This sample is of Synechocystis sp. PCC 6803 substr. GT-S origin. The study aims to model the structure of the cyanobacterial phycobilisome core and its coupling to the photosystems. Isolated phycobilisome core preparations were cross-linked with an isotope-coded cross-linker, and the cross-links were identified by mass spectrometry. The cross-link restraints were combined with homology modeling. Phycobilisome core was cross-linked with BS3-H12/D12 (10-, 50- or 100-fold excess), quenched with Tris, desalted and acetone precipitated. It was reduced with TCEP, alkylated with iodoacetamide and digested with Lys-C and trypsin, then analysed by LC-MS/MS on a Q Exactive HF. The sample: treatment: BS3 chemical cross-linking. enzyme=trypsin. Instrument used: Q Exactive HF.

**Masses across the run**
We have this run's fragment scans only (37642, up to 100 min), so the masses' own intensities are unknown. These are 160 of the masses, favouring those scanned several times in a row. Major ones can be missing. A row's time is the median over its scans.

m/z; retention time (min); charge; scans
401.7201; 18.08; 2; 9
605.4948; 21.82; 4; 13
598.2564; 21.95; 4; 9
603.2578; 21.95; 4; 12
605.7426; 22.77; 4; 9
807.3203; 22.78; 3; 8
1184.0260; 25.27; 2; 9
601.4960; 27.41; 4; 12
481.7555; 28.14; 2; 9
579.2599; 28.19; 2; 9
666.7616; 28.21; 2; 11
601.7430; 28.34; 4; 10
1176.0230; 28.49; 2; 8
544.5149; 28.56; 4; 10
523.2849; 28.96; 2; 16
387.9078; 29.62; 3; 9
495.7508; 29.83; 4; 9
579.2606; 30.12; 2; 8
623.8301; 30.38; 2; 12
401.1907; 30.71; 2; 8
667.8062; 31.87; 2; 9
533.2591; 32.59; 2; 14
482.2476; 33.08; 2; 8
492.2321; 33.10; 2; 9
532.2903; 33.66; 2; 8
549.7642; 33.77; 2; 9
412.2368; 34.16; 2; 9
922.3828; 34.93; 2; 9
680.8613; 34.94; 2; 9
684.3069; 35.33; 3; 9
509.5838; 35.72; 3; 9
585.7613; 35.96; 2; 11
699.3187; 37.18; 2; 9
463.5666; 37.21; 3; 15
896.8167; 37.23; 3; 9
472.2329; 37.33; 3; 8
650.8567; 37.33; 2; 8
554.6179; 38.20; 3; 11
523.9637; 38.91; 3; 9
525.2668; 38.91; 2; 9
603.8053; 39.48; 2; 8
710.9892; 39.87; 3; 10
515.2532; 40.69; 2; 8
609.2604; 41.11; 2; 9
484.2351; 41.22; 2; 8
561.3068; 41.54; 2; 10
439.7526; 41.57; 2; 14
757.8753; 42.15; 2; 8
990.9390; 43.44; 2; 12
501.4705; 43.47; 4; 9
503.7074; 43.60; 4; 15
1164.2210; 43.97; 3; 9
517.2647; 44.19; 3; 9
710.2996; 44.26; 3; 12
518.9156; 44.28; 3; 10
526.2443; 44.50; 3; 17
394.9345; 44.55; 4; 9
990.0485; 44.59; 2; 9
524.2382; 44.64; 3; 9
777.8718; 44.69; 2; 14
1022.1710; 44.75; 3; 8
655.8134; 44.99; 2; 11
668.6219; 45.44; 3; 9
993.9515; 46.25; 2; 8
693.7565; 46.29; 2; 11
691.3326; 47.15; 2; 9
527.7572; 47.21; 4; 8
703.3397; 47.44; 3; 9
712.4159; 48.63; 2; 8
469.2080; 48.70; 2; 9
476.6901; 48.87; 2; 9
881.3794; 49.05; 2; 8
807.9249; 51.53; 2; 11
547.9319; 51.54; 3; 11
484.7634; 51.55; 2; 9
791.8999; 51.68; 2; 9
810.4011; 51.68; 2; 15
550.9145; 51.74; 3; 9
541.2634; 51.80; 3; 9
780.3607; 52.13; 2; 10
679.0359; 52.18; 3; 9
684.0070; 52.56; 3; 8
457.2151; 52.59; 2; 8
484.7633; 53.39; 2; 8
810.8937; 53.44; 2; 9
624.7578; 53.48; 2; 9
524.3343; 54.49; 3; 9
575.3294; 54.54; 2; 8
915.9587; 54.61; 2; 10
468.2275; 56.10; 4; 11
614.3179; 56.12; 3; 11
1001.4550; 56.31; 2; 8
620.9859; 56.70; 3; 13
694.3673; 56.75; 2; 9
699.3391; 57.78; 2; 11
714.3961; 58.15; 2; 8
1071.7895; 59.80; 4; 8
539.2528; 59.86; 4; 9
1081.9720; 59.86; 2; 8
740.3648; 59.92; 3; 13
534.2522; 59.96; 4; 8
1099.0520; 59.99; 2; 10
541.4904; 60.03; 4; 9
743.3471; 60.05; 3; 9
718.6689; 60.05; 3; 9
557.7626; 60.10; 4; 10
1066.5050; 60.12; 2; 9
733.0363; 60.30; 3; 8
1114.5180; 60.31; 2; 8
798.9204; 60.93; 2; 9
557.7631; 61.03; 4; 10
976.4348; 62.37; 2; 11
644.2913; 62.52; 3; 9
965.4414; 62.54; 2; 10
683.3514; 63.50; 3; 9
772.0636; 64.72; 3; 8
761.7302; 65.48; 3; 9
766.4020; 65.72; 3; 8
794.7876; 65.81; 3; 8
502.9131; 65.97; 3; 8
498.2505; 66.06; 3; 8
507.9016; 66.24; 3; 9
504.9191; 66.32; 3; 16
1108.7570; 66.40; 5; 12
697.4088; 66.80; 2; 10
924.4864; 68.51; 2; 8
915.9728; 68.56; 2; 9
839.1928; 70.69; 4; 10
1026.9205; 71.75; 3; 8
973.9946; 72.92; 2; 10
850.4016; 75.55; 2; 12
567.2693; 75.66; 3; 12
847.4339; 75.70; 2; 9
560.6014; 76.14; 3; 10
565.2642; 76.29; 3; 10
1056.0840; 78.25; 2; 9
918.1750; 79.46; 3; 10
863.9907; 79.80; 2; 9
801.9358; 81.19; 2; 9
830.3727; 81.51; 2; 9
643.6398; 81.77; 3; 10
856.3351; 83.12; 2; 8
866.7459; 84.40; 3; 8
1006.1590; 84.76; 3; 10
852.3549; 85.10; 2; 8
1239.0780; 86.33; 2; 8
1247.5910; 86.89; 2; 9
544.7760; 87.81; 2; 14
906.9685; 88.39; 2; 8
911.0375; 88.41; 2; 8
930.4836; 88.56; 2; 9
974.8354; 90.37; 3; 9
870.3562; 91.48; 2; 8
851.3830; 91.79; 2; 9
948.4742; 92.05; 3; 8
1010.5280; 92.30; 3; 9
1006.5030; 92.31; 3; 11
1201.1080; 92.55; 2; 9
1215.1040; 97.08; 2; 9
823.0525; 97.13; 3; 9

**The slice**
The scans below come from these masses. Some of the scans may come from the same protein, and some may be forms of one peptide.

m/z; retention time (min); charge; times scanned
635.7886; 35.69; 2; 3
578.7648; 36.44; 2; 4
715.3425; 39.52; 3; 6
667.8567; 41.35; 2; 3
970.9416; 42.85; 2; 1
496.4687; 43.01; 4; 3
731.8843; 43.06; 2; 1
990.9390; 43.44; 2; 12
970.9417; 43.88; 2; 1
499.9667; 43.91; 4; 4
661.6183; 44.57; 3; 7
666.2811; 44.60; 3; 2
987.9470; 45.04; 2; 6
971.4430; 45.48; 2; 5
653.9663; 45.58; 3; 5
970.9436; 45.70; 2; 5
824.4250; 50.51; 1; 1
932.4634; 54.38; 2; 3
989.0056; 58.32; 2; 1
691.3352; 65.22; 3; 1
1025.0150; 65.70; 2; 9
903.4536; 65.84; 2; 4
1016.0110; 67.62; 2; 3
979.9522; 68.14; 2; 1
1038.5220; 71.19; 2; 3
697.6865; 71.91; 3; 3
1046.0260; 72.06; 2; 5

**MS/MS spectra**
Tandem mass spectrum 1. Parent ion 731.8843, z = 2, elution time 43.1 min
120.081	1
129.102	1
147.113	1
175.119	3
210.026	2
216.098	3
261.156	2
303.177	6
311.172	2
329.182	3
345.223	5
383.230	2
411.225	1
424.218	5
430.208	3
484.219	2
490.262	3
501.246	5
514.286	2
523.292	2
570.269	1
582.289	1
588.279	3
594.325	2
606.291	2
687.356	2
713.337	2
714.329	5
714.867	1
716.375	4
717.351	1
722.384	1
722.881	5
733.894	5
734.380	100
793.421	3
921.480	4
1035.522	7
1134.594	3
What each peak is: 147.11 [y_1 +K] | 261.16 [y_2 +N] | 424.22 [y_3 +Y] | 523.29 [y_4 +V] | 594.33 [y_5 +A] | 722.38 [y_6 +Q] | 793.42 [y_7 +A] | 921.48 [y_9 +GA] | 1035.52 [y_10 +N] | 1134.59 [y_11 +V] | 216.10 [b_2 +QS] | 329.18 [b_3 +L] | 129.10 [y_1-H2O] | 311.17 [b_3-H2O] | 411.23 [b_4-NH3] | 582.29 [b_6-NH3] | 722.88 [precursor-H2O^2]
Suggested sequence: QSLVNGAAQAVYNK
Assignment confidence: firm, 99%
Source protein: C-phycocyanin alpha subunit (cpcA, Q54715)

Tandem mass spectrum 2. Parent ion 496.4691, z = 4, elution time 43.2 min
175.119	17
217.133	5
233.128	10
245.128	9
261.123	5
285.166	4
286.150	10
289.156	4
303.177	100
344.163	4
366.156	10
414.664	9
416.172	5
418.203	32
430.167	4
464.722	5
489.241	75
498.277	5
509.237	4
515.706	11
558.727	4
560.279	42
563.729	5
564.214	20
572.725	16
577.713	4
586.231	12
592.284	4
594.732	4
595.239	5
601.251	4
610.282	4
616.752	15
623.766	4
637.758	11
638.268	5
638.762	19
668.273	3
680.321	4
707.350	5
What each peak is: no assignments
Suggested sequence: no peptide assigned

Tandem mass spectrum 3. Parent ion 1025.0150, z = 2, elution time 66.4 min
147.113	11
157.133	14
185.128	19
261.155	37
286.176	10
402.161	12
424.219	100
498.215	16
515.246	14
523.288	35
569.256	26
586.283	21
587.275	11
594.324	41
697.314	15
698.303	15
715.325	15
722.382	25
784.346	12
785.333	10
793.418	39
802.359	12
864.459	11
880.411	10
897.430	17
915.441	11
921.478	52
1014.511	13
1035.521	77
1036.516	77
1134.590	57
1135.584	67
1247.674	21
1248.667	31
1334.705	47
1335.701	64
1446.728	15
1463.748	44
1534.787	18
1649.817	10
Compared with scan 1, the neutral mass is about 586.26 Da heavier. Shared peaks include scan 1's y_3, y_4, y_5, y_6, y_7, y_9, y_10 and y_11. Moved by the same mass: that scan's b_2 to 802.36 (b_8 here), b_3 to 915.44 (b_9 here).
What each peak is: 147.11 [y_1 +K] | 261.16 [y_2 +N] | 424.22 [y_3 +Y] | 523.29 [y_4 +V] | 594.32 [y_5 +A] | 722.38 [y_6 +Q] | 793.42 [y_7 +A] | 864.46 [y_8 +A] | 921.48 [y_9 +G] | 1035.52 [y_10 +N] | 1134.59 [y_11 +V] | 1247.67 [y_12 +L] | 1334.71 [y_13 +S] | 1463.75 [y_14 +Q(+0.98)] | 1534.79 [y_15 +A] | 185.13 [b_2 +AL] | 286.18 [b_3 +T] | 515.25 [b_5 +DN] | 586.28 [b_6 +A] | 715.33 [b_7 +Q(+0.98)] | 802.36 [b_8 +S] | 915.44 [b_9 +L] | 1014.51 [b_10 +V] | 1446.73 [y_14-NH3] | 498.22 [b_5-NH3] | 569.26 [b_6-NH3] | 697.31 [b_7-H2O] | 698.30 [b_7-NH3] | 784.35 [b_8-H2O] | 785.33 [b_8-NH3] | 897.43 [b_9-H2O] | 157.13 [a_2] | 402.16 [internal-TDNA] | 1036.52 [y_10 13C] | 1135.58 [y_11 13C] | 1248.67 [y_12 13C] | 1335.70 [y_13 13C]
Suggested sequence: ALTDNAQ(+0.98)SLVNGAAQAVYNK
Assignment confidence: firm, 99%
Source protein: C-phycocyanin alpha subunit (cpcA, Q54715)

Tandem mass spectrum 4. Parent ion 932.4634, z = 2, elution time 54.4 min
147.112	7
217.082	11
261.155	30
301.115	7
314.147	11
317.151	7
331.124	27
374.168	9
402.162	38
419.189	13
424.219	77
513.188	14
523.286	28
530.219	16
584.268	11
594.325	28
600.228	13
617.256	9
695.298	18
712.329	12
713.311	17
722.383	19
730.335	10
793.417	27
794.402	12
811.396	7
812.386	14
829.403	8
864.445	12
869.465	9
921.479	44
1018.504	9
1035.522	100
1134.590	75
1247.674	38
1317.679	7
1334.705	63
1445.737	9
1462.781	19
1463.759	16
Relative to scan 1, the neutral mass is about 401.16 Da heavier. Shared peaks include scan 1's y_3, y_4, y_5, y_6, y_7, y_9, y_10 and y_11. Shifted by that mass: that scan's b_2 to 617.26 (b_6 here), b_3 to 730.34 (b_7 here).
What each peak is: 147.11 [y_1 +K] | 261.16 [y_2 +N] | 424.22 [y_3 +Y] | 523.29 [y_4 +V] | 594.33 [y_5 +A] | 722.38 [y_6 +Q] | 793.42 [y_7 +A] | 921.48 [y_9 +GA] | 1035.52 [y_10 +N] | 1134.59 [y_11 +V] | 1247.67 [y_12 +L] | 1334.71 [y_13 +S] | 217.08 [b_2 +TD] | 331.12 [b_3 +N] | 402.16 [b_4 +A] | 530.22 [b_5 +Q] | 617.26 [b_6 +S] | 730.34 [b_7 +L] | 829.40 [b_8 +V] | 1317.68 [y_13-NH3] | 1445.74 [y_14-NH3] | 513.19 [b_5-NH3] | 600.23 [b_6-NH3] | 712.33 [b_7-H2O] | 713.31 [b_7-NH3] | 811.40 [b_8-H2O] | 374.17 [a_4] | 301.12 [internal-DNA] | 314.15 [internal-NAQ]
Suggested sequence: TDNAQSLVNGAAQAVYNK
Assignment confidence: firm, 99%
Source protein: C-phycocyanin alpha subunit (cpcA, Q54715)

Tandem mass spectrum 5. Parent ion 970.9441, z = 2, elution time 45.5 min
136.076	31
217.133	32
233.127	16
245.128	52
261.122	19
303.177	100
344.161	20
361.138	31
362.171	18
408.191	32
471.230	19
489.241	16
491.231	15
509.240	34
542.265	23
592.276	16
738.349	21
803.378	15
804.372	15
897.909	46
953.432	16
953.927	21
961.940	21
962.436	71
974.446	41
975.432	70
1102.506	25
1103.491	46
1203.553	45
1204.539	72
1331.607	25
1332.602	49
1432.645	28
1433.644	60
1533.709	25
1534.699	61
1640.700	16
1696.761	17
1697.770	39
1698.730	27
What each peak is: 303.18 [y_2 +QR] | 471.23 [y_4 +AD(-18.01)] | 542.27 [y_5 +A] | 803.38 [y_7 +NF] | 974.45 [y_9 +GN] | 1102.51 [y_10 +Q] | 1203.55 [y_11 +T] | 1331.61 [y_12 +Q] | 1432.65 [y_13 +T] | 1533.71 [y_14 +T] | 1696.76 [y_15 +Y] | 245.13 [b_2 +FP] | 408.19 [b_3 +Y] | 509.24 [b_4 +T] | 738.35 [b_6 +TQ] | 491.23 [b_4-H2O] | 592.28 [b_5-H2O] | 217.13 [a_2] | 961.94 [precursor-H2O^2] | 962.44 [precursor-NH3^2] | 233.13 [internal-PY-CO] | 261.12 [internal-PY] | 344.16 [internal-PYT-H2O] | 362.17 [internal-PYT] | 136.08 [imm. Y]
Suggested sequence: FPYTTQTQGNNFAAD(-18.01)QR
Assignment confidence: good, 85%
Alternatives: none of these (speculative, 15%)
Source protein: C-phycocyanin alpha subunit (cpcA, Q54715)

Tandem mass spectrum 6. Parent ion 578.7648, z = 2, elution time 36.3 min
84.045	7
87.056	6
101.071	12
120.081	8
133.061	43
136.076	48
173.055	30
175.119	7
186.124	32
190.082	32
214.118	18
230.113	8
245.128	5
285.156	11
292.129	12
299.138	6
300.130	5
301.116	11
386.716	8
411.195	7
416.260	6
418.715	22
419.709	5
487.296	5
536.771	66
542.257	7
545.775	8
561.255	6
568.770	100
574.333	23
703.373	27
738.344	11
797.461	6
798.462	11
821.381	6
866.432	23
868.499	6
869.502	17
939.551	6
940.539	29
Relative to scan 5, this peptide measures about 784.36 Da lighter. The peaks in common include that scan's b_2 and b_6. Shifted by that mass: scan 5's y_9 to 190.08 (y_2 here).
What each peak is: 133.06 [y_1 +N] | 190.08 [y_2 +G] | 245.13 [b_2 +FP] | 738.34 [b_6] | 173.06 [y_2-NH3] | 300.13 [y_3-H2O] | 301.12 [y_3-NH3] | 821.38 [b_7-H2O] | 84.05 [imm. Q-NH3] | 87.06 [imm. N] | 101.07 [imm. Q] | 120.08 [imm. F] | 136.08 [imm. Y]
Suggested sequence: FPYTTQTQGN
Assignment confidence: good, 85%
Alternatives: none of these (speculative, 15%)
Source protein: C-phycocyanin alpha subunit (cpcA, Q54715)

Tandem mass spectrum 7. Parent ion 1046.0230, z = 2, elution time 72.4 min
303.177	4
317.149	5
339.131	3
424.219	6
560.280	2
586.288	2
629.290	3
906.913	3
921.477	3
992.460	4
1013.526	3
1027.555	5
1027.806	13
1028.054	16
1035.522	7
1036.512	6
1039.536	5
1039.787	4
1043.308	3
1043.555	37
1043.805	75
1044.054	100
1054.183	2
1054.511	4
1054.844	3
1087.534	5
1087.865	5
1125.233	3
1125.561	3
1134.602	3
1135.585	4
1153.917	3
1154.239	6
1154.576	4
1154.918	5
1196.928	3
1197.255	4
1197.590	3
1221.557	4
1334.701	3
What each peak is: 424.22 [y_3 +YNK] | 921.48 [y_9] | 1035.52 [y_10 +N] | 1134.60 [y_11 +V] | 1334.70 [y_13 +SL] | 629.29 [b_6]
Suggested sequence: (+43.01)-ALTDNAQSLVNGAAQAVYNK
Assignment confidence: tentative, 40%
Alternatives: none of these (tentative, 60%)
Source protein: C-phycocyanin alpha subunit (cpcA, Q54715), if the peptide is right

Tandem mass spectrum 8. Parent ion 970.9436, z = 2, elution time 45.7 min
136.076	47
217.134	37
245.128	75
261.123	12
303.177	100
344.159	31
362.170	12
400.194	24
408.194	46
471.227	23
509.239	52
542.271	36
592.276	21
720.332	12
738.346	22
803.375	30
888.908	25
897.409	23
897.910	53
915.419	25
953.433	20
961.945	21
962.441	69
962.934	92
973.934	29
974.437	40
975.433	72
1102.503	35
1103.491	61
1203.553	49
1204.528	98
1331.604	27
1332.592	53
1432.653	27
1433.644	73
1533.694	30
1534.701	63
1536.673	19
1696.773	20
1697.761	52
The same precursor as scan 5 and at about the same time. The peaks in common include scan 5's y_7, y_9, y_10, y_11, y_12, y_13, y_14 and y_15.
What each peak is: 303.18 [y_2 +QR] | 400.19 [y_3 +D(-18.01)] | 471.23 [y_4 +A] | 542.27 [y_5 +A] | 803.38 [y_7 +NF] | 974.44 [y_9 +GN] | 1102.50 [y_10 +Q] | 1203.55 [y_11 +T] | 1331.60 [y_12 +Q] | 1432.65 [y_13 +T] | 1533.69 [y_14 +T] | 1696.77 [y_15 +Y] | 897.41 [y_16^2 +P] | 245.13 [b_2 +FP] | 408.19 [b_3 +Y] | 509.24 [b_4 +T] | 738.35 [b_6 +TQ] | 888.91 [y_16-NH3^2] | 592.28 [b_5-H2O] | 720.33 [b_6-H2O] | 217.13 [a_2] | 961.95 [precursor-H2O^2] | 962.44 [precursor-NH3^2] | 261.12 [internal-PY] | 344.16 [internal-PYT-H2O] | 362.17 [internal-PYT] | 136.08 [imm. Y] | 962.93 [precursor-NH3^2 13C]
Suggested sequence: FPYTTQTQGNNFAAD(-18.01)QR
Assignment confidence: good, 90%
Source protein: C-phycocyanin alpha subunit (cpcA, Q54715)

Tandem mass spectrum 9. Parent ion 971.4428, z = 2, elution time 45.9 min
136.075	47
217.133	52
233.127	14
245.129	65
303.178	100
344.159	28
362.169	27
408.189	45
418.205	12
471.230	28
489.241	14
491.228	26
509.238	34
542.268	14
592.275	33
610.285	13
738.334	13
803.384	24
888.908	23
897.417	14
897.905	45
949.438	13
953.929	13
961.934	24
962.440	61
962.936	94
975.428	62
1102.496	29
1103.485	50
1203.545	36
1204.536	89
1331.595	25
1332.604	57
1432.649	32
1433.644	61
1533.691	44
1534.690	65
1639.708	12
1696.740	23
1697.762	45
What each peak is: 303.18 [y_2 +QR] | 418.21 [y_3 +D] | 489.24 [y_4 +A] | 975.43 [y_9] | 1103.49 [y_10 +Q] | 1204.54 [y_11 +T] | 1332.60 [y_12 +Q] | 1433.64 [y_13 +T] | 1534.69 [y_14 +T] | 1697.76 [y_15 +Y] | 897.91 [y_16^2 +P] | 245.13 [b_2 +FP] | 408.19 [b_3 +Y] | 509.24 [b_4 +T] | 610.29 [b_5 +T] | 738.33 [b_6 +Q] | 1639.71 [b_15] | 471.23 [y_4-H2O] | 542.27 [y_5-H2O] | 803.38 [y_7-H2O] | 888.91 [y_16-H2O^2] | 491.23 [b_4-H2O] | 592.28 [b_5-H2O] | 949.44 [b_8-H2O] | 217.13 [a_2] | 962.44 [precursor-H2O^2] | 962.94 [precursor-NH3^2] | 344.16 [internal-PYT-H2O] | 362.17 [internal-PYT] | 136.08 [imm. Y]
Suggested sequence: FPYTTQTQGN(-17.03)NFAADQR
Assignment confidence: speculative, 35%
Alternatives: FPYTTQTQGNN(-17.03)FAADQR (speculative, 35%); none of these (speculative, 30%)
Source protein: C-phycocyanin alpha subunit (cpcA, Q54715), if the peptide is right

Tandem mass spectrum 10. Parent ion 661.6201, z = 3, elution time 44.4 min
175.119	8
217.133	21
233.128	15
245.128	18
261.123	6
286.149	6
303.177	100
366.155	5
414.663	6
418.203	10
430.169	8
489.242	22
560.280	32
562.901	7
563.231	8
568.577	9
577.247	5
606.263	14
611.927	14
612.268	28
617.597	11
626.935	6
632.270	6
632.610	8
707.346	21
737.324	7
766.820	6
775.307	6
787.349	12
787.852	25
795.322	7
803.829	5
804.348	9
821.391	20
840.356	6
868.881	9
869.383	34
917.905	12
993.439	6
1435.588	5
What each peak is: no assignments
Suggested sequence: no peptide assigned

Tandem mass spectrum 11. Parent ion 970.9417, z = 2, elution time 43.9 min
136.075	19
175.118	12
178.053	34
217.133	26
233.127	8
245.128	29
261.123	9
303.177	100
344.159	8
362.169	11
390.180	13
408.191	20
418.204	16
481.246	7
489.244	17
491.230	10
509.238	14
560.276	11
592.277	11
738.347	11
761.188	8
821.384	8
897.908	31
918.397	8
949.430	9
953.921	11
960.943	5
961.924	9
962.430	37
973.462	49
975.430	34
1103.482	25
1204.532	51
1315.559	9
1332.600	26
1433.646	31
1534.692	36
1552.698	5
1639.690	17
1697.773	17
What each peak is: 175.12 [y_1 +R] | 303.18 [y_2 +Q] | 418.20 [y_3 +D] | 489.24 [y_4 +A] | 560.28 [y_5 +A] | 245.13 [b_2 +FP] | 408.19 [b_3 +Y] | 509.24 [b_4 +T] | 592.28 [b_5 +T(-18.01)] | 821.38 [b_7 +QT] | 949.43 [b_8 +Q] | 918.40 [y_8-NH3] | 975.43 [y_9-NH3] | 1204.53 [y_11-NH3] | 1332.60 [y_12-NH3] | 390.18 [b_3-H2O] | 491.23 [b_4-H2O] | 1103.48 [b_10-NH3] | 217.13 [a_2] | 481.25 [a_4] | 962.43 [precursor-NH3^2] | 233.13 [internal-PY-CO] | 261.12 [internal-PY] | 344.16 [internal-PYT-H2O] | 362.17 [internal-PYT] | 136.08 [imm. Y]
Suggested sequence: FPYTT(-18.01)QTQGNNFAADQR
Assignment confidence: tentative, 45%
Alternatives: FPYTTQT(-18.01)QGNNFAADQR (speculative, 35%); FPYT(-18.01)TQTQGNNFAADQR (speculative, 5%)
Source protein: C-phycocyanin alpha subunit (cpcA, Q54715)

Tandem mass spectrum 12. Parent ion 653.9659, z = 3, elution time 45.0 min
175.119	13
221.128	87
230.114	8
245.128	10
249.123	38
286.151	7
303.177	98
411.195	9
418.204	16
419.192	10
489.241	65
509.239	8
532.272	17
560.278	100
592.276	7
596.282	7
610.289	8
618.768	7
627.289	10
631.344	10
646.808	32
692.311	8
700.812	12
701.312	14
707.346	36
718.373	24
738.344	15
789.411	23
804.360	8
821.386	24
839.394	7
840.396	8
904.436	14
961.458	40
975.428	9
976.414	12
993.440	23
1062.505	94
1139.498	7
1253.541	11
Against scan 5, this peptide measures about 19.00 Da heavier. Recurring here: that scan's b_2, b_4, b_6 and y_2. Shifted by that mass: scan 5's y_9 to 993.44.
What each peak is: 175.12 [y_1 +R] | 303.18 [y_2 +Q] | 418.20 [y_3 +D] | 489.24 [y_4 +A] | 560.28 [y_5 +A] | 707.35 [y_6 +F] | 821.39 [y_7 +N] | 411.20 [y_7^2] | 993.44 [y_9 +GN(+0.98)] | 245.13 [b_2 +FP] | 509.24 [b_4 +YT] | 610.29 [b_5 +T] | 738.34 [b_6 +Q] | 839.39 [b_7 +T] | 1139.50 [b_10 +QGN(+0.98)] | 1253.54 [b_11 +N] | 286.15 [y_2-NH3] | 804.36 [y_7-NH3] | 975.43 [y_9-H2O] | 976.41 [y_9-NH3] | 592.28 [b_5-H2O] | 230.11 [internal-TQ] | 840.40 [b_7 13C]
Suggested sequence: FPYTTQTQGN(+0.98)NFAADQR
Assignment confidence: good, 95%
Source protein: C-phycocyanin alpha subunit (cpcA, Q54715)

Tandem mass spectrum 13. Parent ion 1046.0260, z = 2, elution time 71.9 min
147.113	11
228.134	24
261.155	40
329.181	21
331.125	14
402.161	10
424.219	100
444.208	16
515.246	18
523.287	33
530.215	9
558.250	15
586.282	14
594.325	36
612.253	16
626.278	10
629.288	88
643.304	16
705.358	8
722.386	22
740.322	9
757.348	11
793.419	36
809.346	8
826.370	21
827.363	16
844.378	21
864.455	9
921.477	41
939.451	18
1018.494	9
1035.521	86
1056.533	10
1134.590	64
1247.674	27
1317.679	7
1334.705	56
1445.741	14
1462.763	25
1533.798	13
Relative to scan 3, the neutral mass is about 42.02 Da heavier. The peaks in common include scan 3's y_6, y_7, y_8, y_9, y_10, y_11, y_12 and y_13. Moved by the same mass: scan 3's b_7 to 757.35, b_8 to 844.38, b_10 to 1056.53.
What each peak is: 147.11 [y_1 +K] | 261.16 [y_2 +N] | 424.22 [y_3 +Y] | 523.29 [y_4 +V] | 594.33 [y_5 +A] | 722.39 [y_6 +Q] | 793.42 [y_7 +A] | 864.46 [y_8 +A] | 921.48 [y_9 +G] | 1035.52 [y_10 +N] | 1134.59 [y_11 +V] | 1247.67 [y_12 +L] | 1334.71 [y_13 +S] | 1462.76 [y_14 +Q] | 1533.80 [y_15 +A] | 228.13 [b_2 +(+43.01)-AL] | 329.18 [b_3 +T] | 444.21 [b_4 +D] | 558.25 [b_5 +N] | 629.29 [b_6 +A] | 757.35 [b_7 +Q] | 844.38 [b_8 +S] | 1056.53 [b_10 +LV] | 705.36 [y_6-NH3] | 1018.49 [y_10-NH3] | 1317.68 [y_13-NH3] | 1445.74 [y_14-NH3] | 740.32 [b_7-NH3] | 826.37 [b_8-H2O] | 939.45 [b_9-H2O] | 331.13 [internal-TDN] | 402.16 [internal-TDNA]
Suggested sequence: (+43.01)-ALTDNAQSLVNGAAQAVYNK
Assignment confidence: fair, 65%
Alternatives: none of these (speculative, 35%)
Source protein: C-phycocyanin alpha subunit (cpcA, Q54715), if the peptide is right

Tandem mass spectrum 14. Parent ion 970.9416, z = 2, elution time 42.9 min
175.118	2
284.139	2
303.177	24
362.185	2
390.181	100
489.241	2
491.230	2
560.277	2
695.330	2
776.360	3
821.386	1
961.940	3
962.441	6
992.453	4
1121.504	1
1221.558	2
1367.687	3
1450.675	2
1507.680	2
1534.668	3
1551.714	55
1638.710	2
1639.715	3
What each peak is: no assignments
Suggested sequence: no confident match

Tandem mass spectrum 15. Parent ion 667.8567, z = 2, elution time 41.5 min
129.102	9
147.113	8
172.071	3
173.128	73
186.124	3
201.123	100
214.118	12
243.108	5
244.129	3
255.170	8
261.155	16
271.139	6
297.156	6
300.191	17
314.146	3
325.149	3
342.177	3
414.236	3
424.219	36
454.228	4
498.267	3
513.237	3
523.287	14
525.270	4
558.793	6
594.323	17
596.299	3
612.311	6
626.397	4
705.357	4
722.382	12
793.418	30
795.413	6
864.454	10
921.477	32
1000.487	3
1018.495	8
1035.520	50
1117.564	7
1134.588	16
Relative to scan 1, this peptide measures about 128.06 Da lighter. Shared peaks include that scan's y_3, y_4, y_5, y_6, y_7, y_9, y_10 and y_11. Moved by the same mass: that scan's b_3 to 201.12 (b_2 here).
What each peak is: 147.11 [y_1 +K] | 261.16 [y_2 +N] | 424.22 [y_3 +Y] | 523.29 [y_4 +V] | 594.32 [y_5 +A] | 722.38 [y_6 +Q] | 793.42 [y_7 +A] | 864.45 [y_8 +A] | 921.48 [y_9 +G] | 1035.52 [y_10 +N] | 1134.59 [y_11 +V] | 201.12 [b_2 +SL] | 300.19 [b_3 +V] | 414.24 [b_4 +N] | 129.10 [y_1-H2O] | 244.13 [y_2-NH3] | 705.36 [y_6-NH3] | 1018.50 [y_10-NH3] | 1117.56 [y_11-NH3] | 454.23 [b_5-NH3] | 525.27 [b_6-NH3] | 596.30 [b_7-NH3] | 173.13 [a_2] | 172.07 [internal-NG] | 186.12 [internal-VN-CO] | 214.12 [internal-VN] | 243.11 [internal-NGA] | 271.14 [internal-VNG] | 314.15 [internal-NGAA] | 342.18 [internal-VNGA]
Suggested sequence: SLVNGAAQAVYNK
Assignment confidence: firm, 99%
Source protein: C-phycocyanin alpha subunit (cpcA, Q54715)

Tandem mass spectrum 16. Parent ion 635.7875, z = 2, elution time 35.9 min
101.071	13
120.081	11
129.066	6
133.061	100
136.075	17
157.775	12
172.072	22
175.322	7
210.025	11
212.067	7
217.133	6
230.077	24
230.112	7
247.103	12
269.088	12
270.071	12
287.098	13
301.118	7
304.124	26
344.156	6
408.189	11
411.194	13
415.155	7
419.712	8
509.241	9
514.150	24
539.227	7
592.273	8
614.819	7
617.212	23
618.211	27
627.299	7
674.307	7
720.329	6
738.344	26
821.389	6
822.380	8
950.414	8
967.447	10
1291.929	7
Relative to scan 6, this peptide measures about 114.05 Da heavier. Recurring here: scan 6's b_6 and y_1. Shifted by that mass: scan 6's y_2 to 304.12 (y_3 here).
What each peak is: 133.06 [y_1 +N] | 247.10 [y_2 +N] | 304.12 [y_3 +G] | 408.19 [b_3 +FPY] | 509.24 [b_4 +T] | 738.34 [b_6 +TQ] | 967.45 [b_8 +TQ] | 230.08 [y_2-NH3] | 287.10 [y_3-NH3] | 415.16 [y_4-NH3] | 592.27 [b_5-H2O] | 720.33 [b_6-H2O] | 821.39 [b_7-H2O] | 950.41 [b_8-NH3] | 217.13 [a_2] | 172.07 [internal-GN] | 230.11 [internal-TQ] | 101.07 [imm. Q] | 120.08 [imm. F] | 136.08 [imm. Y]
Suggested sequence: FPYTTQTQGNN
Assignment confidence: firm, 99%
Source protein: C-phycocyanin alpha subunit (cpcA, Q54715)

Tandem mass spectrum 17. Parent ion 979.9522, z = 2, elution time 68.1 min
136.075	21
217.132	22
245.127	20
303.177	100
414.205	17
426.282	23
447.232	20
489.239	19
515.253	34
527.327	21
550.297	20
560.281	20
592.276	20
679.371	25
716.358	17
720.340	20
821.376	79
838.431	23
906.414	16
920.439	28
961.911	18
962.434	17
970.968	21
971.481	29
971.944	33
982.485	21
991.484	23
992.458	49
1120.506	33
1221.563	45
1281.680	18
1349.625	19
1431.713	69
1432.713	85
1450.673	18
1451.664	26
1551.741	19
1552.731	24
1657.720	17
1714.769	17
Against scan 12, this peptide measures about 0.99 Da lighter. Shared peaks include that scan's b_2, y_2, y_4, y_5 and y_7. Moved by the same mass: that scan's y_9 to 992.46.
What each peak is: 303.18 [y_2 +QR] | 489.24 [y_4 +AD] | 560.28 [y_5 +A] | 821.38 [y_7 +NF] | 992.46 [y_9 +GN] | 1120.51 [y_10 +Q] | 1221.56 [y_11 +T] | 1349.63 [y_12 +Q] | 1450.67 [y_13 +T] | 1551.74 [y_14 +T] | 1714.77 [y_15 +Y] | 906.41 [y_16^2 +P] | 245.13 [b_2 +FP] | 592.28 [b_5-H2O] | 720.34 [b_6-H2O] | 217.13 [a_2] | 136.08 [imm. Y] | 1451.66 [y_13 13C] | 1552.73 [y_14 13C]
Suggested sequence: FPYTTQTQGNNFAADQR
Assignment confidence: firm, 99%
Source protein: C-phycocyanin alpha subunit (cpcA, Q54715)

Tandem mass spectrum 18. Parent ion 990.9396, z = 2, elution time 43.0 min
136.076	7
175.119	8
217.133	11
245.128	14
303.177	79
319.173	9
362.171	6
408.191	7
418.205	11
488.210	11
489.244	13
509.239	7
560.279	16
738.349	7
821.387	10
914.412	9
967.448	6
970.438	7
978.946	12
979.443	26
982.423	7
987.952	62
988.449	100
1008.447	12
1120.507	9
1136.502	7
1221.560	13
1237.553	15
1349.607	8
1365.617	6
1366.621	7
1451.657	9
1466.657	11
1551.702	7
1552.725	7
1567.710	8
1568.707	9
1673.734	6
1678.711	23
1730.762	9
What each peak is: no assignments
Suggested sequence: no confident match

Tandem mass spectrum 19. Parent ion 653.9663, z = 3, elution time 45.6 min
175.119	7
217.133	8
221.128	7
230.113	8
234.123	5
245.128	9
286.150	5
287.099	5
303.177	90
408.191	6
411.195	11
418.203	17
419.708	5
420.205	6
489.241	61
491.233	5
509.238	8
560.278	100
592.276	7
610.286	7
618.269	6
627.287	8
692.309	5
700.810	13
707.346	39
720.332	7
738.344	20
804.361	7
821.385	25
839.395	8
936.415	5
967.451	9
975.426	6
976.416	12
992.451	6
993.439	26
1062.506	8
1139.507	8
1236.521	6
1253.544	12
Same precursor as scan 12. The peaks in common include that scan's y_2, y_3, y_4, y_5, y_6, y_7, y_7^2 and y_9.
What each peak is: 175.12 [y_1 +R] | 303.18 [y_2 +Q] | 418.20 [y_3 +D] | 489.24 [y_4 +A] | 560.28 [y_5 +A] | 707.35 [y_6 +F] | 821.39 [y_7 +N] | 411.20 [y_7^2] | 936.42 [y_8 +N(+0.98)] | 993.44 [y_9 +G] | 245.13 [b_2 +FP] | 408.19 [b_3 +Y] | 509.24 [b_4 +T] | 610.29 [b_5 +T] | 738.34 [b_6 +Q] | 839.40 [b_7 +T] | 967.45 [b_8 +Q] | 1139.51 [b_10 +GN(+0.98)] | 1253.54 [b_11 +N] | 286.15 [y_2-NH3] | 804.36 [y_7-NH3] | 975.43 [y_9-H2O] | 976.42 [y_9-NH3] | 491.23 [b_4-H2O] | 592.28 [b_5-H2O] | 720.33 [b_6-H2O] | 1236.52 [b_11-NH3] | 217.13 [a_2] | 230.11 [internal-TQ] | 287.10 [internal-GN(+0.98)N]
Suggested sequence: FPYTTQTQGN(+0.98)NFAADQR
Assignment confidence: good, 90%
Source protein: C-phycocyanin alpha subunit (cpcA, Q54715)

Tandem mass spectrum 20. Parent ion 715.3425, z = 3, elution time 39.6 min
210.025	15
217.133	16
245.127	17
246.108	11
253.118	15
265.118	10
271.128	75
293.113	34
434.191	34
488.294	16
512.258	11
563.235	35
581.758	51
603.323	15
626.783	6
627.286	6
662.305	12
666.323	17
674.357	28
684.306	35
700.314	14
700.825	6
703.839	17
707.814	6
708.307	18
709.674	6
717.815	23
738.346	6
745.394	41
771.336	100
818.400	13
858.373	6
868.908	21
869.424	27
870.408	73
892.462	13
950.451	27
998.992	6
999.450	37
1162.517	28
Compared with scan 17, this peptide measures about 185.12 Da heavier. Recurring here: scan 17's b_2. Moved by the same mass, divided by the ion's charge: scan 17's y_2 to 488.29 (y_4 here), y_4 to 674.36 (y_6 here), y_5 to 745.39 (y_7 here), y_16^2 to 998.99 (y_18^2 here).
What each peak is: 488.29 [y_4] | 603.32 [y_5 +D] | 674.36 [y_6 +A] | 745.39 [y_7 +A] | 892.46 [y_8 +F] | 703.84 [y_13^2] | 818.40 [y_15^2 +TQ] | 868.91 [y_16^2 +T] | 950.45 [y_17^2 +Y] | 998.99 [y_18^2 +P] | 666.32 [y_18^3] | 245.13 [b_2 +FP] | 738.35 [b_6] | 999.45 [b_18^2] | 217.13 [a_2] | 709.67 [precursor-NH3^3]
Suggested sequence: FPYTTQTQGNNFAADQRGK
Assignment confidence: firm, 99%
Source protein: C-phycocyanin alpha subunit (cpcA, Q54715)

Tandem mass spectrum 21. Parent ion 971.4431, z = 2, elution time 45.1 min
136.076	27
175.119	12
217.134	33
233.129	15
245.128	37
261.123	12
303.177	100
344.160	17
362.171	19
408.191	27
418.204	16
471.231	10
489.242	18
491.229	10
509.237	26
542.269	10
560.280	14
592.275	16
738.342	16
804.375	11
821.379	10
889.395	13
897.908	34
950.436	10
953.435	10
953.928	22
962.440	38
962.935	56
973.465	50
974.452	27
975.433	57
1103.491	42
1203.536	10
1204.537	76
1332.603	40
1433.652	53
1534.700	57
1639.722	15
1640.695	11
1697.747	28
Compared with scan 17, this peptide measures about 17.02 Da lighter. The peaks in common include that scan's b_2, y_2, y_4 and y_5. Shifted by that mass: that scan's y_7 to 804.38, y_9 to 975.43, y_10 to 1103.49, y_11 to 1204.54, y_12 to 1332.60.
What each peak is: 175.12 [y_1 +R] | 303.18 [y_2 +Q] | 418.20 [y_3 +D] | 489.24 [y_4 +A] | 560.28 [y_5 +A] | 804.38 [y_7 +N(-17.03)F] | 975.43 [y_9 +GN] | 1103.49 [y_10 +Q] | 1204.54 [y_11 +T] | 1332.60 [y_12 +Q] | 1433.65 [y_13 +T] | 1534.70 [y_14 +T] | 1697.75 [y_15 +Y] | 897.91 [y_16^2 +P] | 245.13 [b_2 +FP] | 408.19 [b_3 +Y] | 509.24 [b_4 +T] | 738.34 [b_6 +TQ] | 1639.72 [b_15] | 471.23 [y_4-H2O] | 542.27 [y_5-H2O] | 889.40 [y_16-NH3^2] | 491.23 [b_4-H2O] | 592.28 [b_5-H2O] | 821.38 [b_7-H2O] | 950.44 [b_8-NH3] | 217.13 [a_2] | 962.44 [precursor-H2O^2] | 962.94 [precursor-NH3^2] | 233.13 [internal-PY-CO] | 261.12 [internal-PY] | 344.16 [internal-PYT-H2O] | 362.17 [internal-PYT] | 136.08 [imm. Y]
Suggested sequence: FPYTTQTQGNN(-17.03)FAADQR
Assignment confidence: tentative, 55%
Alternatives: FPYTTQTQGN(-17.03)NFAADQR (speculative, 20%); none of these (speculative, 25%)
Source protein: C-phycocyanin alpha subunit (cpcA, Q54715), if the peptide is right

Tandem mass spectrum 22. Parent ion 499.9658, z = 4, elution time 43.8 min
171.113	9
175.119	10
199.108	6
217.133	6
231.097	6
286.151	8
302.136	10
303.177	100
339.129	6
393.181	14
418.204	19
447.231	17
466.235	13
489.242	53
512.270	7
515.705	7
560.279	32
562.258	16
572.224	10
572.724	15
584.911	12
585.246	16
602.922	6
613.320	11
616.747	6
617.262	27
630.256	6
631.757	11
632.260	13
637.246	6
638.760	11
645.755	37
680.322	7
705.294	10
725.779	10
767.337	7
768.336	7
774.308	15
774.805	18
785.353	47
What each peak is: no assignments
Suggested sequence: none found

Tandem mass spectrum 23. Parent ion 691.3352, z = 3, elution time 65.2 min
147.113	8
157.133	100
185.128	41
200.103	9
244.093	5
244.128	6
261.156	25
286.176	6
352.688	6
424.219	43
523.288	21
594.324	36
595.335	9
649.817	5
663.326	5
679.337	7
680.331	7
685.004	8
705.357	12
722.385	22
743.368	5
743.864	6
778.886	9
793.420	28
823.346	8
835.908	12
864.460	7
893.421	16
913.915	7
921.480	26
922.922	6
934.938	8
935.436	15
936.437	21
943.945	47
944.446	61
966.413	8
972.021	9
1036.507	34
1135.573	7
Relative to scan 3, the neutral mass is about 22.97 Da heavier. The peaks in common include that scan's y_2, y_3, y_4, y_5, y_6, y_7, y_8 and y_9.
What each peak is: 147.11 [y_1 +K] | 261.16 [y_2 +N] | 424.22 [y_3 +Y] | 523.29 [y_4 +V] | 594.32 [y_5 +A] | 722.39 [y_6 +Q] | 793.42 [y_7 +A] | 864.46 [y_8 +A] | 921.48 [y_9 +G] | 944.45 [y_18^2] | 185.13 [b_2 +AL] | 286.18 [b_3 +T] | 244.13 [y_2-NH3] | 705.36 [y_6-NH3] | 935.44 [y_18-H2O^2] | 157.13 [a_2] | 1036.51 [precursor^2] | 200.10 [internal-AQ]
Suggested sequence: ALTDNAQSLVNGAAQAVYNK + an aluminium ion in place of three protons (+23.958 Da) (site open)
Assignment confidence: good, 90%
Source protein: C-phycocyanin alpha subunit (cpcA, Q54715)

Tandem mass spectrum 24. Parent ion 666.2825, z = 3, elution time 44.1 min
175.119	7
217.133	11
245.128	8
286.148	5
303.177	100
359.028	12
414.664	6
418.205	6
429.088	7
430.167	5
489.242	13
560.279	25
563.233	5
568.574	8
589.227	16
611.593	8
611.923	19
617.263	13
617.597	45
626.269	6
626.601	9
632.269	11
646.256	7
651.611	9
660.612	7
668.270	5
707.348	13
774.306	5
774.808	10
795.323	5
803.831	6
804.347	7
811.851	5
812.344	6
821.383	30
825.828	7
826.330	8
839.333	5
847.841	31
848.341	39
What each peak is: no assignments
Suggested sequence: unassigned

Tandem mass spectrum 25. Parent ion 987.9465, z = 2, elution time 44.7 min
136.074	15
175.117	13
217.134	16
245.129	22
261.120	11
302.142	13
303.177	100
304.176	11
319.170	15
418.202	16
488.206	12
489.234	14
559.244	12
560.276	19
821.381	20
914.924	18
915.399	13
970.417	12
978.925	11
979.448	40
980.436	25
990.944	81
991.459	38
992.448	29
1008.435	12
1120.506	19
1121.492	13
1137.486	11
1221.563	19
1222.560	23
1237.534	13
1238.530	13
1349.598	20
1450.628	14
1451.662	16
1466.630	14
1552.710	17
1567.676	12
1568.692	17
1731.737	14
What each peak is: 175.12 [y_1 +R] | 303.18 [y_2 +Q] | 418.20 [y_3 +D] | 489.23 [y_4 +A] | 560.28 [y_5 +A] | 821.38 [y_7 +NF] | 992.45 [y_9 +GN] | 1120.51 [y_10 +Q] | 1221.56 [y_11 +T] | 1349.60 [y_12 +Q] | 261.12 [b_2 +FP(+15.99)] | 488.21 [y_9-NH3^2] | 1137.49 [b_10-NH3] | 978.93 [precursor-H2O^2] | 979.45 [precursor-NH3^2] | 136.07 [imm. Y] | 1222.56 [y_11 13C]
Suggested sequence: FP(+15.99)YTTQTQGNNFAADQR
Assignment confidence: speculative, 35%
Alternatives: none of these (fair, 65%)
Source protein: C-phycocyanin alpha subunit (cpcA, Q54715), if the peptide is right

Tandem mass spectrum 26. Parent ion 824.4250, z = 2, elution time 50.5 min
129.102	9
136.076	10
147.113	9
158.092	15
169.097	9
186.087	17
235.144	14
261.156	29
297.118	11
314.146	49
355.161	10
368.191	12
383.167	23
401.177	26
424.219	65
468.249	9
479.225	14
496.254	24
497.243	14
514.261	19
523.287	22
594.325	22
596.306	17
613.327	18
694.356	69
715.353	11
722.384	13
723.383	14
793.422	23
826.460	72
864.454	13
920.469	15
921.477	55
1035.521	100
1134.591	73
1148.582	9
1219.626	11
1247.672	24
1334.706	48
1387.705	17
Against scan 1, the neutral mass is about 185.08 Da heavier. Recurring here: scan 1's y_3, y_4, y_5, y_6, y_7, y_9, y_10 and y_11. Moved by the same mass: scan 1's b_2 to 401.18 (b_4 here), b_3 to 514.26 (b_5 here).
What each peak is: 147.11 [y_1 +K] | 261.16 [y_2 +N] | 424.22 [y_3 +Y] | 523.29 [y_4 +V] | 594.33 [y_5 +A] | 722.38 [y_6 +Q] | 793.42 [y_7 +A] | 864.45 [y_8 +A] | 921.48 [y_9 +G] | 1035.52 [y_10 +N] | 1134.59 [y_11 +V] | 1247.67 [y_12 +L] | 1334.71 [y_13 +S] | 186.09 [b_2 +NA] | 314.15 [b_3 +Q] | 401.18 [b_4 +S] | 514.26 [b_5 +L] | 613.33 [b_6 +V] | 1387.71 [b_14] | 129.10 [y_1-H2O] | 297.12 [b_3-NH3] | 383.17 [b_4-H2O] | 496.25 [b_5-H2O] | 596.31 [b_6-NH3] | 158.09 [a_2] | 136.08 [imm. Y]
Suggested sequence: NAQSLVNGAAQAVYNK
Assignment confidence: firm, 99%
Source protein: C-phycocyanin alpha subunit (cpcA, Q54715)

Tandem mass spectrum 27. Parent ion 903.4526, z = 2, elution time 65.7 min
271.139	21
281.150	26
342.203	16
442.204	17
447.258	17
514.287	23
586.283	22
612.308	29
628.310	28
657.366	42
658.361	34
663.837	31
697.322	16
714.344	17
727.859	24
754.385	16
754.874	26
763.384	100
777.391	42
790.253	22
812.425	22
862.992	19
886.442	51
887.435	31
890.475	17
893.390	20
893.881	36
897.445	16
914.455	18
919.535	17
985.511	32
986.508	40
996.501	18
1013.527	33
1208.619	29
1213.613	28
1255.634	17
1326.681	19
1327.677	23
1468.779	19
What each peak is: 281.15 [y_2 +VY] | 586.28 [b_6] | 714.34 [b_7 +Q] | 914.46 [b_9 +SL] | 1013.53 [b_10 +V] | 1255.63 [b_13 +NGA] | 1326.68 [b_14 +A] | 697.32 [b_7-NH3] | 996.50 [b_10-NH3] | 1327.68 [b_14 13C]
Suggested sequence: ALTDNAQSLVNGAAQAVY
Assignment confidence: good, 90%
Source protein: C-phycocyanin alpha subunit (cpcA, Q54715)

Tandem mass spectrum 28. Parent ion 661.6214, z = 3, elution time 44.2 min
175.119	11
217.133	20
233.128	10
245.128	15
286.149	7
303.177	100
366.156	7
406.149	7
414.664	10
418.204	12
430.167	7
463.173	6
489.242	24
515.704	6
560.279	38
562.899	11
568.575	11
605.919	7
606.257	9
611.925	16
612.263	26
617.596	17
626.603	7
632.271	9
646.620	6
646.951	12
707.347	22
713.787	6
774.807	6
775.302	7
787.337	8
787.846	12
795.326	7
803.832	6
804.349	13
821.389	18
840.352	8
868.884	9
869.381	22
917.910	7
What each peak is: no assignments
Suggested sequence: unassigned

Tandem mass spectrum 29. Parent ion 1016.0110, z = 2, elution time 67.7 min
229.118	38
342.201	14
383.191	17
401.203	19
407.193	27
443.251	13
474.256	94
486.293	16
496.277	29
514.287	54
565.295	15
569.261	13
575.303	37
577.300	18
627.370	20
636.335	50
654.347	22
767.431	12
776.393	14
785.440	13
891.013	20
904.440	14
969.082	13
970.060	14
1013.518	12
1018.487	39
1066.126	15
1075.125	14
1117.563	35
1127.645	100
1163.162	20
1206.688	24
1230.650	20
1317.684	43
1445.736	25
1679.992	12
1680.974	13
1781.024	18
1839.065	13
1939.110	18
What each peak is: 407.19 [y_3 +YN(-17.03)K] | 577.30 [y_5 +AV] | 776.39 [y_7 +AQ] | 904.44 [y_9 +GA] | 1018.49 [y_10 +N] | 1117.56 [y_11 +V] | 1230.65 [y_12 +L] | 1317.68 [y_13 +S] | 1445.74 [y_14 +Q] | 401.20 [b_4] | 1013.52 [b_10] | 383.19 [b_4-H2O] | 569.26 [b_6-NH3]
Suggested sequence: ALTDNAQSLVNGAAQAVYN(-17.03)K
Assignment confidence: fair, 70%
Alternatives: none of these (speculative, 30%)
Source protein: C-phycocyanin alpha subunit (cpcA, Q54715), if the peptide is right

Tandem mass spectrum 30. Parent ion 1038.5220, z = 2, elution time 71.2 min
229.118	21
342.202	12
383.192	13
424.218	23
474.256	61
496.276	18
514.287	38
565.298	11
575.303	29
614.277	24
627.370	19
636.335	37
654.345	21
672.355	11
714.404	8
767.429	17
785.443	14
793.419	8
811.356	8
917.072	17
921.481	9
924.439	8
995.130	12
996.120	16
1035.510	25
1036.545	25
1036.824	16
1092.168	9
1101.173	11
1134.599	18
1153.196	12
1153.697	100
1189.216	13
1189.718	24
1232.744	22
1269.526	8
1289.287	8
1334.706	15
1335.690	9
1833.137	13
What each peak is: 424.22 [y_3 +YNK] | 793.42 [y_7] | 921.48 [y_9 +GA] | 1134.60 [y_11 +VN] | 1334.71 [y_13 +SL] | 614.28 [b_6] | 811.36 [b_8-H2O] | 924.44 [b_9-H2O]
Suggested sequence: (+27.99)-ALTDNAQSLVNGAAQAVYNK
Assignment confidence: speculative, 25%
Alternatives: ALT(+27.99)DNAQSLVNGAAQAVYNK (speculative, 5%); none of these (fair, 70%)
Source protein: C-phycocyanin alpha subunit (cpcA, Q54715), if the peptide is right

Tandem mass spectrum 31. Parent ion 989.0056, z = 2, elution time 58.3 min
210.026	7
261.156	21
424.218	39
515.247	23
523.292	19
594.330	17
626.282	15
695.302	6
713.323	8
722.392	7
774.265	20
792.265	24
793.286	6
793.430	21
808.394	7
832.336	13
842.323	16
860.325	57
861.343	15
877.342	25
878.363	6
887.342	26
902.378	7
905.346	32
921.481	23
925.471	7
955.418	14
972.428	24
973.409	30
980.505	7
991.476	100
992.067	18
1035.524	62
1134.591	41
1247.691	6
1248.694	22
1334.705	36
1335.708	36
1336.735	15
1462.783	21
Compared with scan 4, this peptide measures about 113.08 Da heavier. Shared peaks include that scan's y_5, y_6, y_7, y_9, y_10, y_11, y_12 and y_13. Moved by the same mass: that scan's b_4 to 515.25 (b_5 here).
What each peak is: 261.16 [y_2 +NK] | 424.22 [y_3 +Y] | 523.29 [y_4 +V] | 594.33 [y_5 +A] | 722.39 [y_6 +Q] | 793.43 [y_7 +A] | 921.48 [y_9 +GA] | 1035.52 [y_10 +N] | 1134.59 [y_11 +V] | 1247.69 [y_12 +L] | 1334.71 [y_13 +S] | 1462.78 [y_14 +Q] | 515.25 [b_5] | 626.28 [b_6-NH3] | 713.32 [b_7-NH3] | 925.47 [b_9-NH3] | 980.51 [precursor-NH3^2] | 1335.71 [y_13 13C]
Suggested sequence: LTDNAQSLVNGAAQAVYNK
Assignment confidence: firm, 99%
Source protein: C-phycocyanin alpha subunit (cpcA, Q54715)

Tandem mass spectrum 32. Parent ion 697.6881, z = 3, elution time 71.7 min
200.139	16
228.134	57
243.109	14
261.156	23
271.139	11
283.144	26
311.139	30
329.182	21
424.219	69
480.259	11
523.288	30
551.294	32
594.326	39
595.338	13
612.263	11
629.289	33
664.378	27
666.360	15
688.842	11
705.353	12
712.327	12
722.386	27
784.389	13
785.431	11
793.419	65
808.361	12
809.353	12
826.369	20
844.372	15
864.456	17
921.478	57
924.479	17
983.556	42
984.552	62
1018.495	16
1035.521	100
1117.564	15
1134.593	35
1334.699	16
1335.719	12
Relative to scan 23, this peptide measures about 19.06 Da heavier. Recurring here: scan 23's y_2, y_3, y_4, y_5, y_6, y_7, y_8 and y_9.
What each peak is: 261.16 [y_2 +NK] | 424.22 [y_3 +Y] | 523.29 [y_4 +V] | 594.33 [y_5 +A] | 722.39 [y_6 +Q] | 793.42 [y_7 +A] | 864.46 [y_8 +A] | 921.48 [y_9 +G] | 1035.52 [y_10 +N] | 1134.59 [y_11 +V] | 1334.70 [y_13 +SL] | 228.13 [b_2 +(+43.01)-AL] | 329.18 [b_3 +T] | 629.29 [b_6 +DNA] | 844.37 [b_8 +QS] | 705.35 [y_6-NH3] | 1018.50 [y_10-NH3] | 1117.56 [y_11-NH3] | 612.26 [b_6-NH3] | 826.37 [b_8-H2O] | 200.14 [a_2] | 243.11 [internal-NGA] | 271.14 [internal-VNG]
Suggested sequence: (+43.01)-ALTDNAQSLVNGAAQAVYNK
Assignment confidence: fair, 75%
Alternatives: none of these (speculative, 25%)
Source protein: C-phycocyanin alpha subunit (cpcA, Q54715), if the peptide is right

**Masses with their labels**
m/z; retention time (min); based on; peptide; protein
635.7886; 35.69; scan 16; FPYTTQTQGNN; cpcA
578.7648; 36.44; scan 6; FPYTTQTQGN; cpcA
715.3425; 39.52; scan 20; FPYTTQTQGNNFAADQRGK; cpcA
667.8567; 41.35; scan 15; SLVNGAAQAVYNK; cpcA
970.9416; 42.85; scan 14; unknown; -
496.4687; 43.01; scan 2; unknown; -
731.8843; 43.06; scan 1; QSLVNGAAQAVYNK; cpcA
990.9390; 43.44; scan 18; unknown; -
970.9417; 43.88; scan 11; FPYTT(-18.01)QTQGNNFAADQR (site uncertain); cpcA
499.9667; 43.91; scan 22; unknown; -
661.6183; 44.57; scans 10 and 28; unknown; -
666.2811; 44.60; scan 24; unknown; -
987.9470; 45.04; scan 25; FP(+15.99)YTTQTQGNNFAADQR (only a guess); cpcA, if the peptide is right
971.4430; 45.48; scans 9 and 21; FPYTTQTQGNN(-17.03)FAADQR (uncertain); cpcA, if the peptide is right
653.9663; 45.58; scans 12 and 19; FPYTTQTQGN(+0.98)NFAADQR; cpcA
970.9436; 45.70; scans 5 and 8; FPYTTQTQGNNFAAD(-18.01)QR; cpcA
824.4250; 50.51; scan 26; NAQSLVNGAAQAVYNK; cpcA
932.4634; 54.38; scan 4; TDNAQSLVNGAAQAVYNK; cpcA
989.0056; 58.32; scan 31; LTDNAQSLVNGAAQAVYNK; cpcA
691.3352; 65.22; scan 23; ALTDNAQSLVNGAAQAVYNK with an aluminium ion in place of three protons (+23.958 Da); the site is not settled; cpcA
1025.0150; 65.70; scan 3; ALTDNAQ(+0.98)SLVNGAAQAVYNK; cpcA
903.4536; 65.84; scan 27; ALTDNAQSLVNGAAQAVY; cpcA
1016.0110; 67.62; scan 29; ALTDNAQSLVNGAAQAVYN(-17.03)K (uncertain); cpcA, if the peptide is right
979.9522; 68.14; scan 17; FPYTTQTQGNNFAADQR; cpcA
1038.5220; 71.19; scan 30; (+27.99)-ALTDNAQSLVNGAAQAVYNK (only a guess); cpcA, if the peptide is right
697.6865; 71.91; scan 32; (+43.01)-ALTDNAQSLVNGAAQAVYNK (uncertain); cpcA, if the peptide is right
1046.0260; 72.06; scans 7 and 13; (+43.01)-ALTDNAQSLVNGAAQAVYNK (uncertain); cpcA, if the peptide is right

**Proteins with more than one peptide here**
- Scans 1, 3, 4, 5, 6, 8, 11, 12, 15, 16, 17, 19, 20, 23, 26, 27 and 31: 11 peptides of C-phycocyanin alpha subunit (cpcA, Q54715). These scans cover residues 43-81 of its 162 residues. Scans 7, 9, 13, 21, 25, 29, 30 and 32 may belong here too.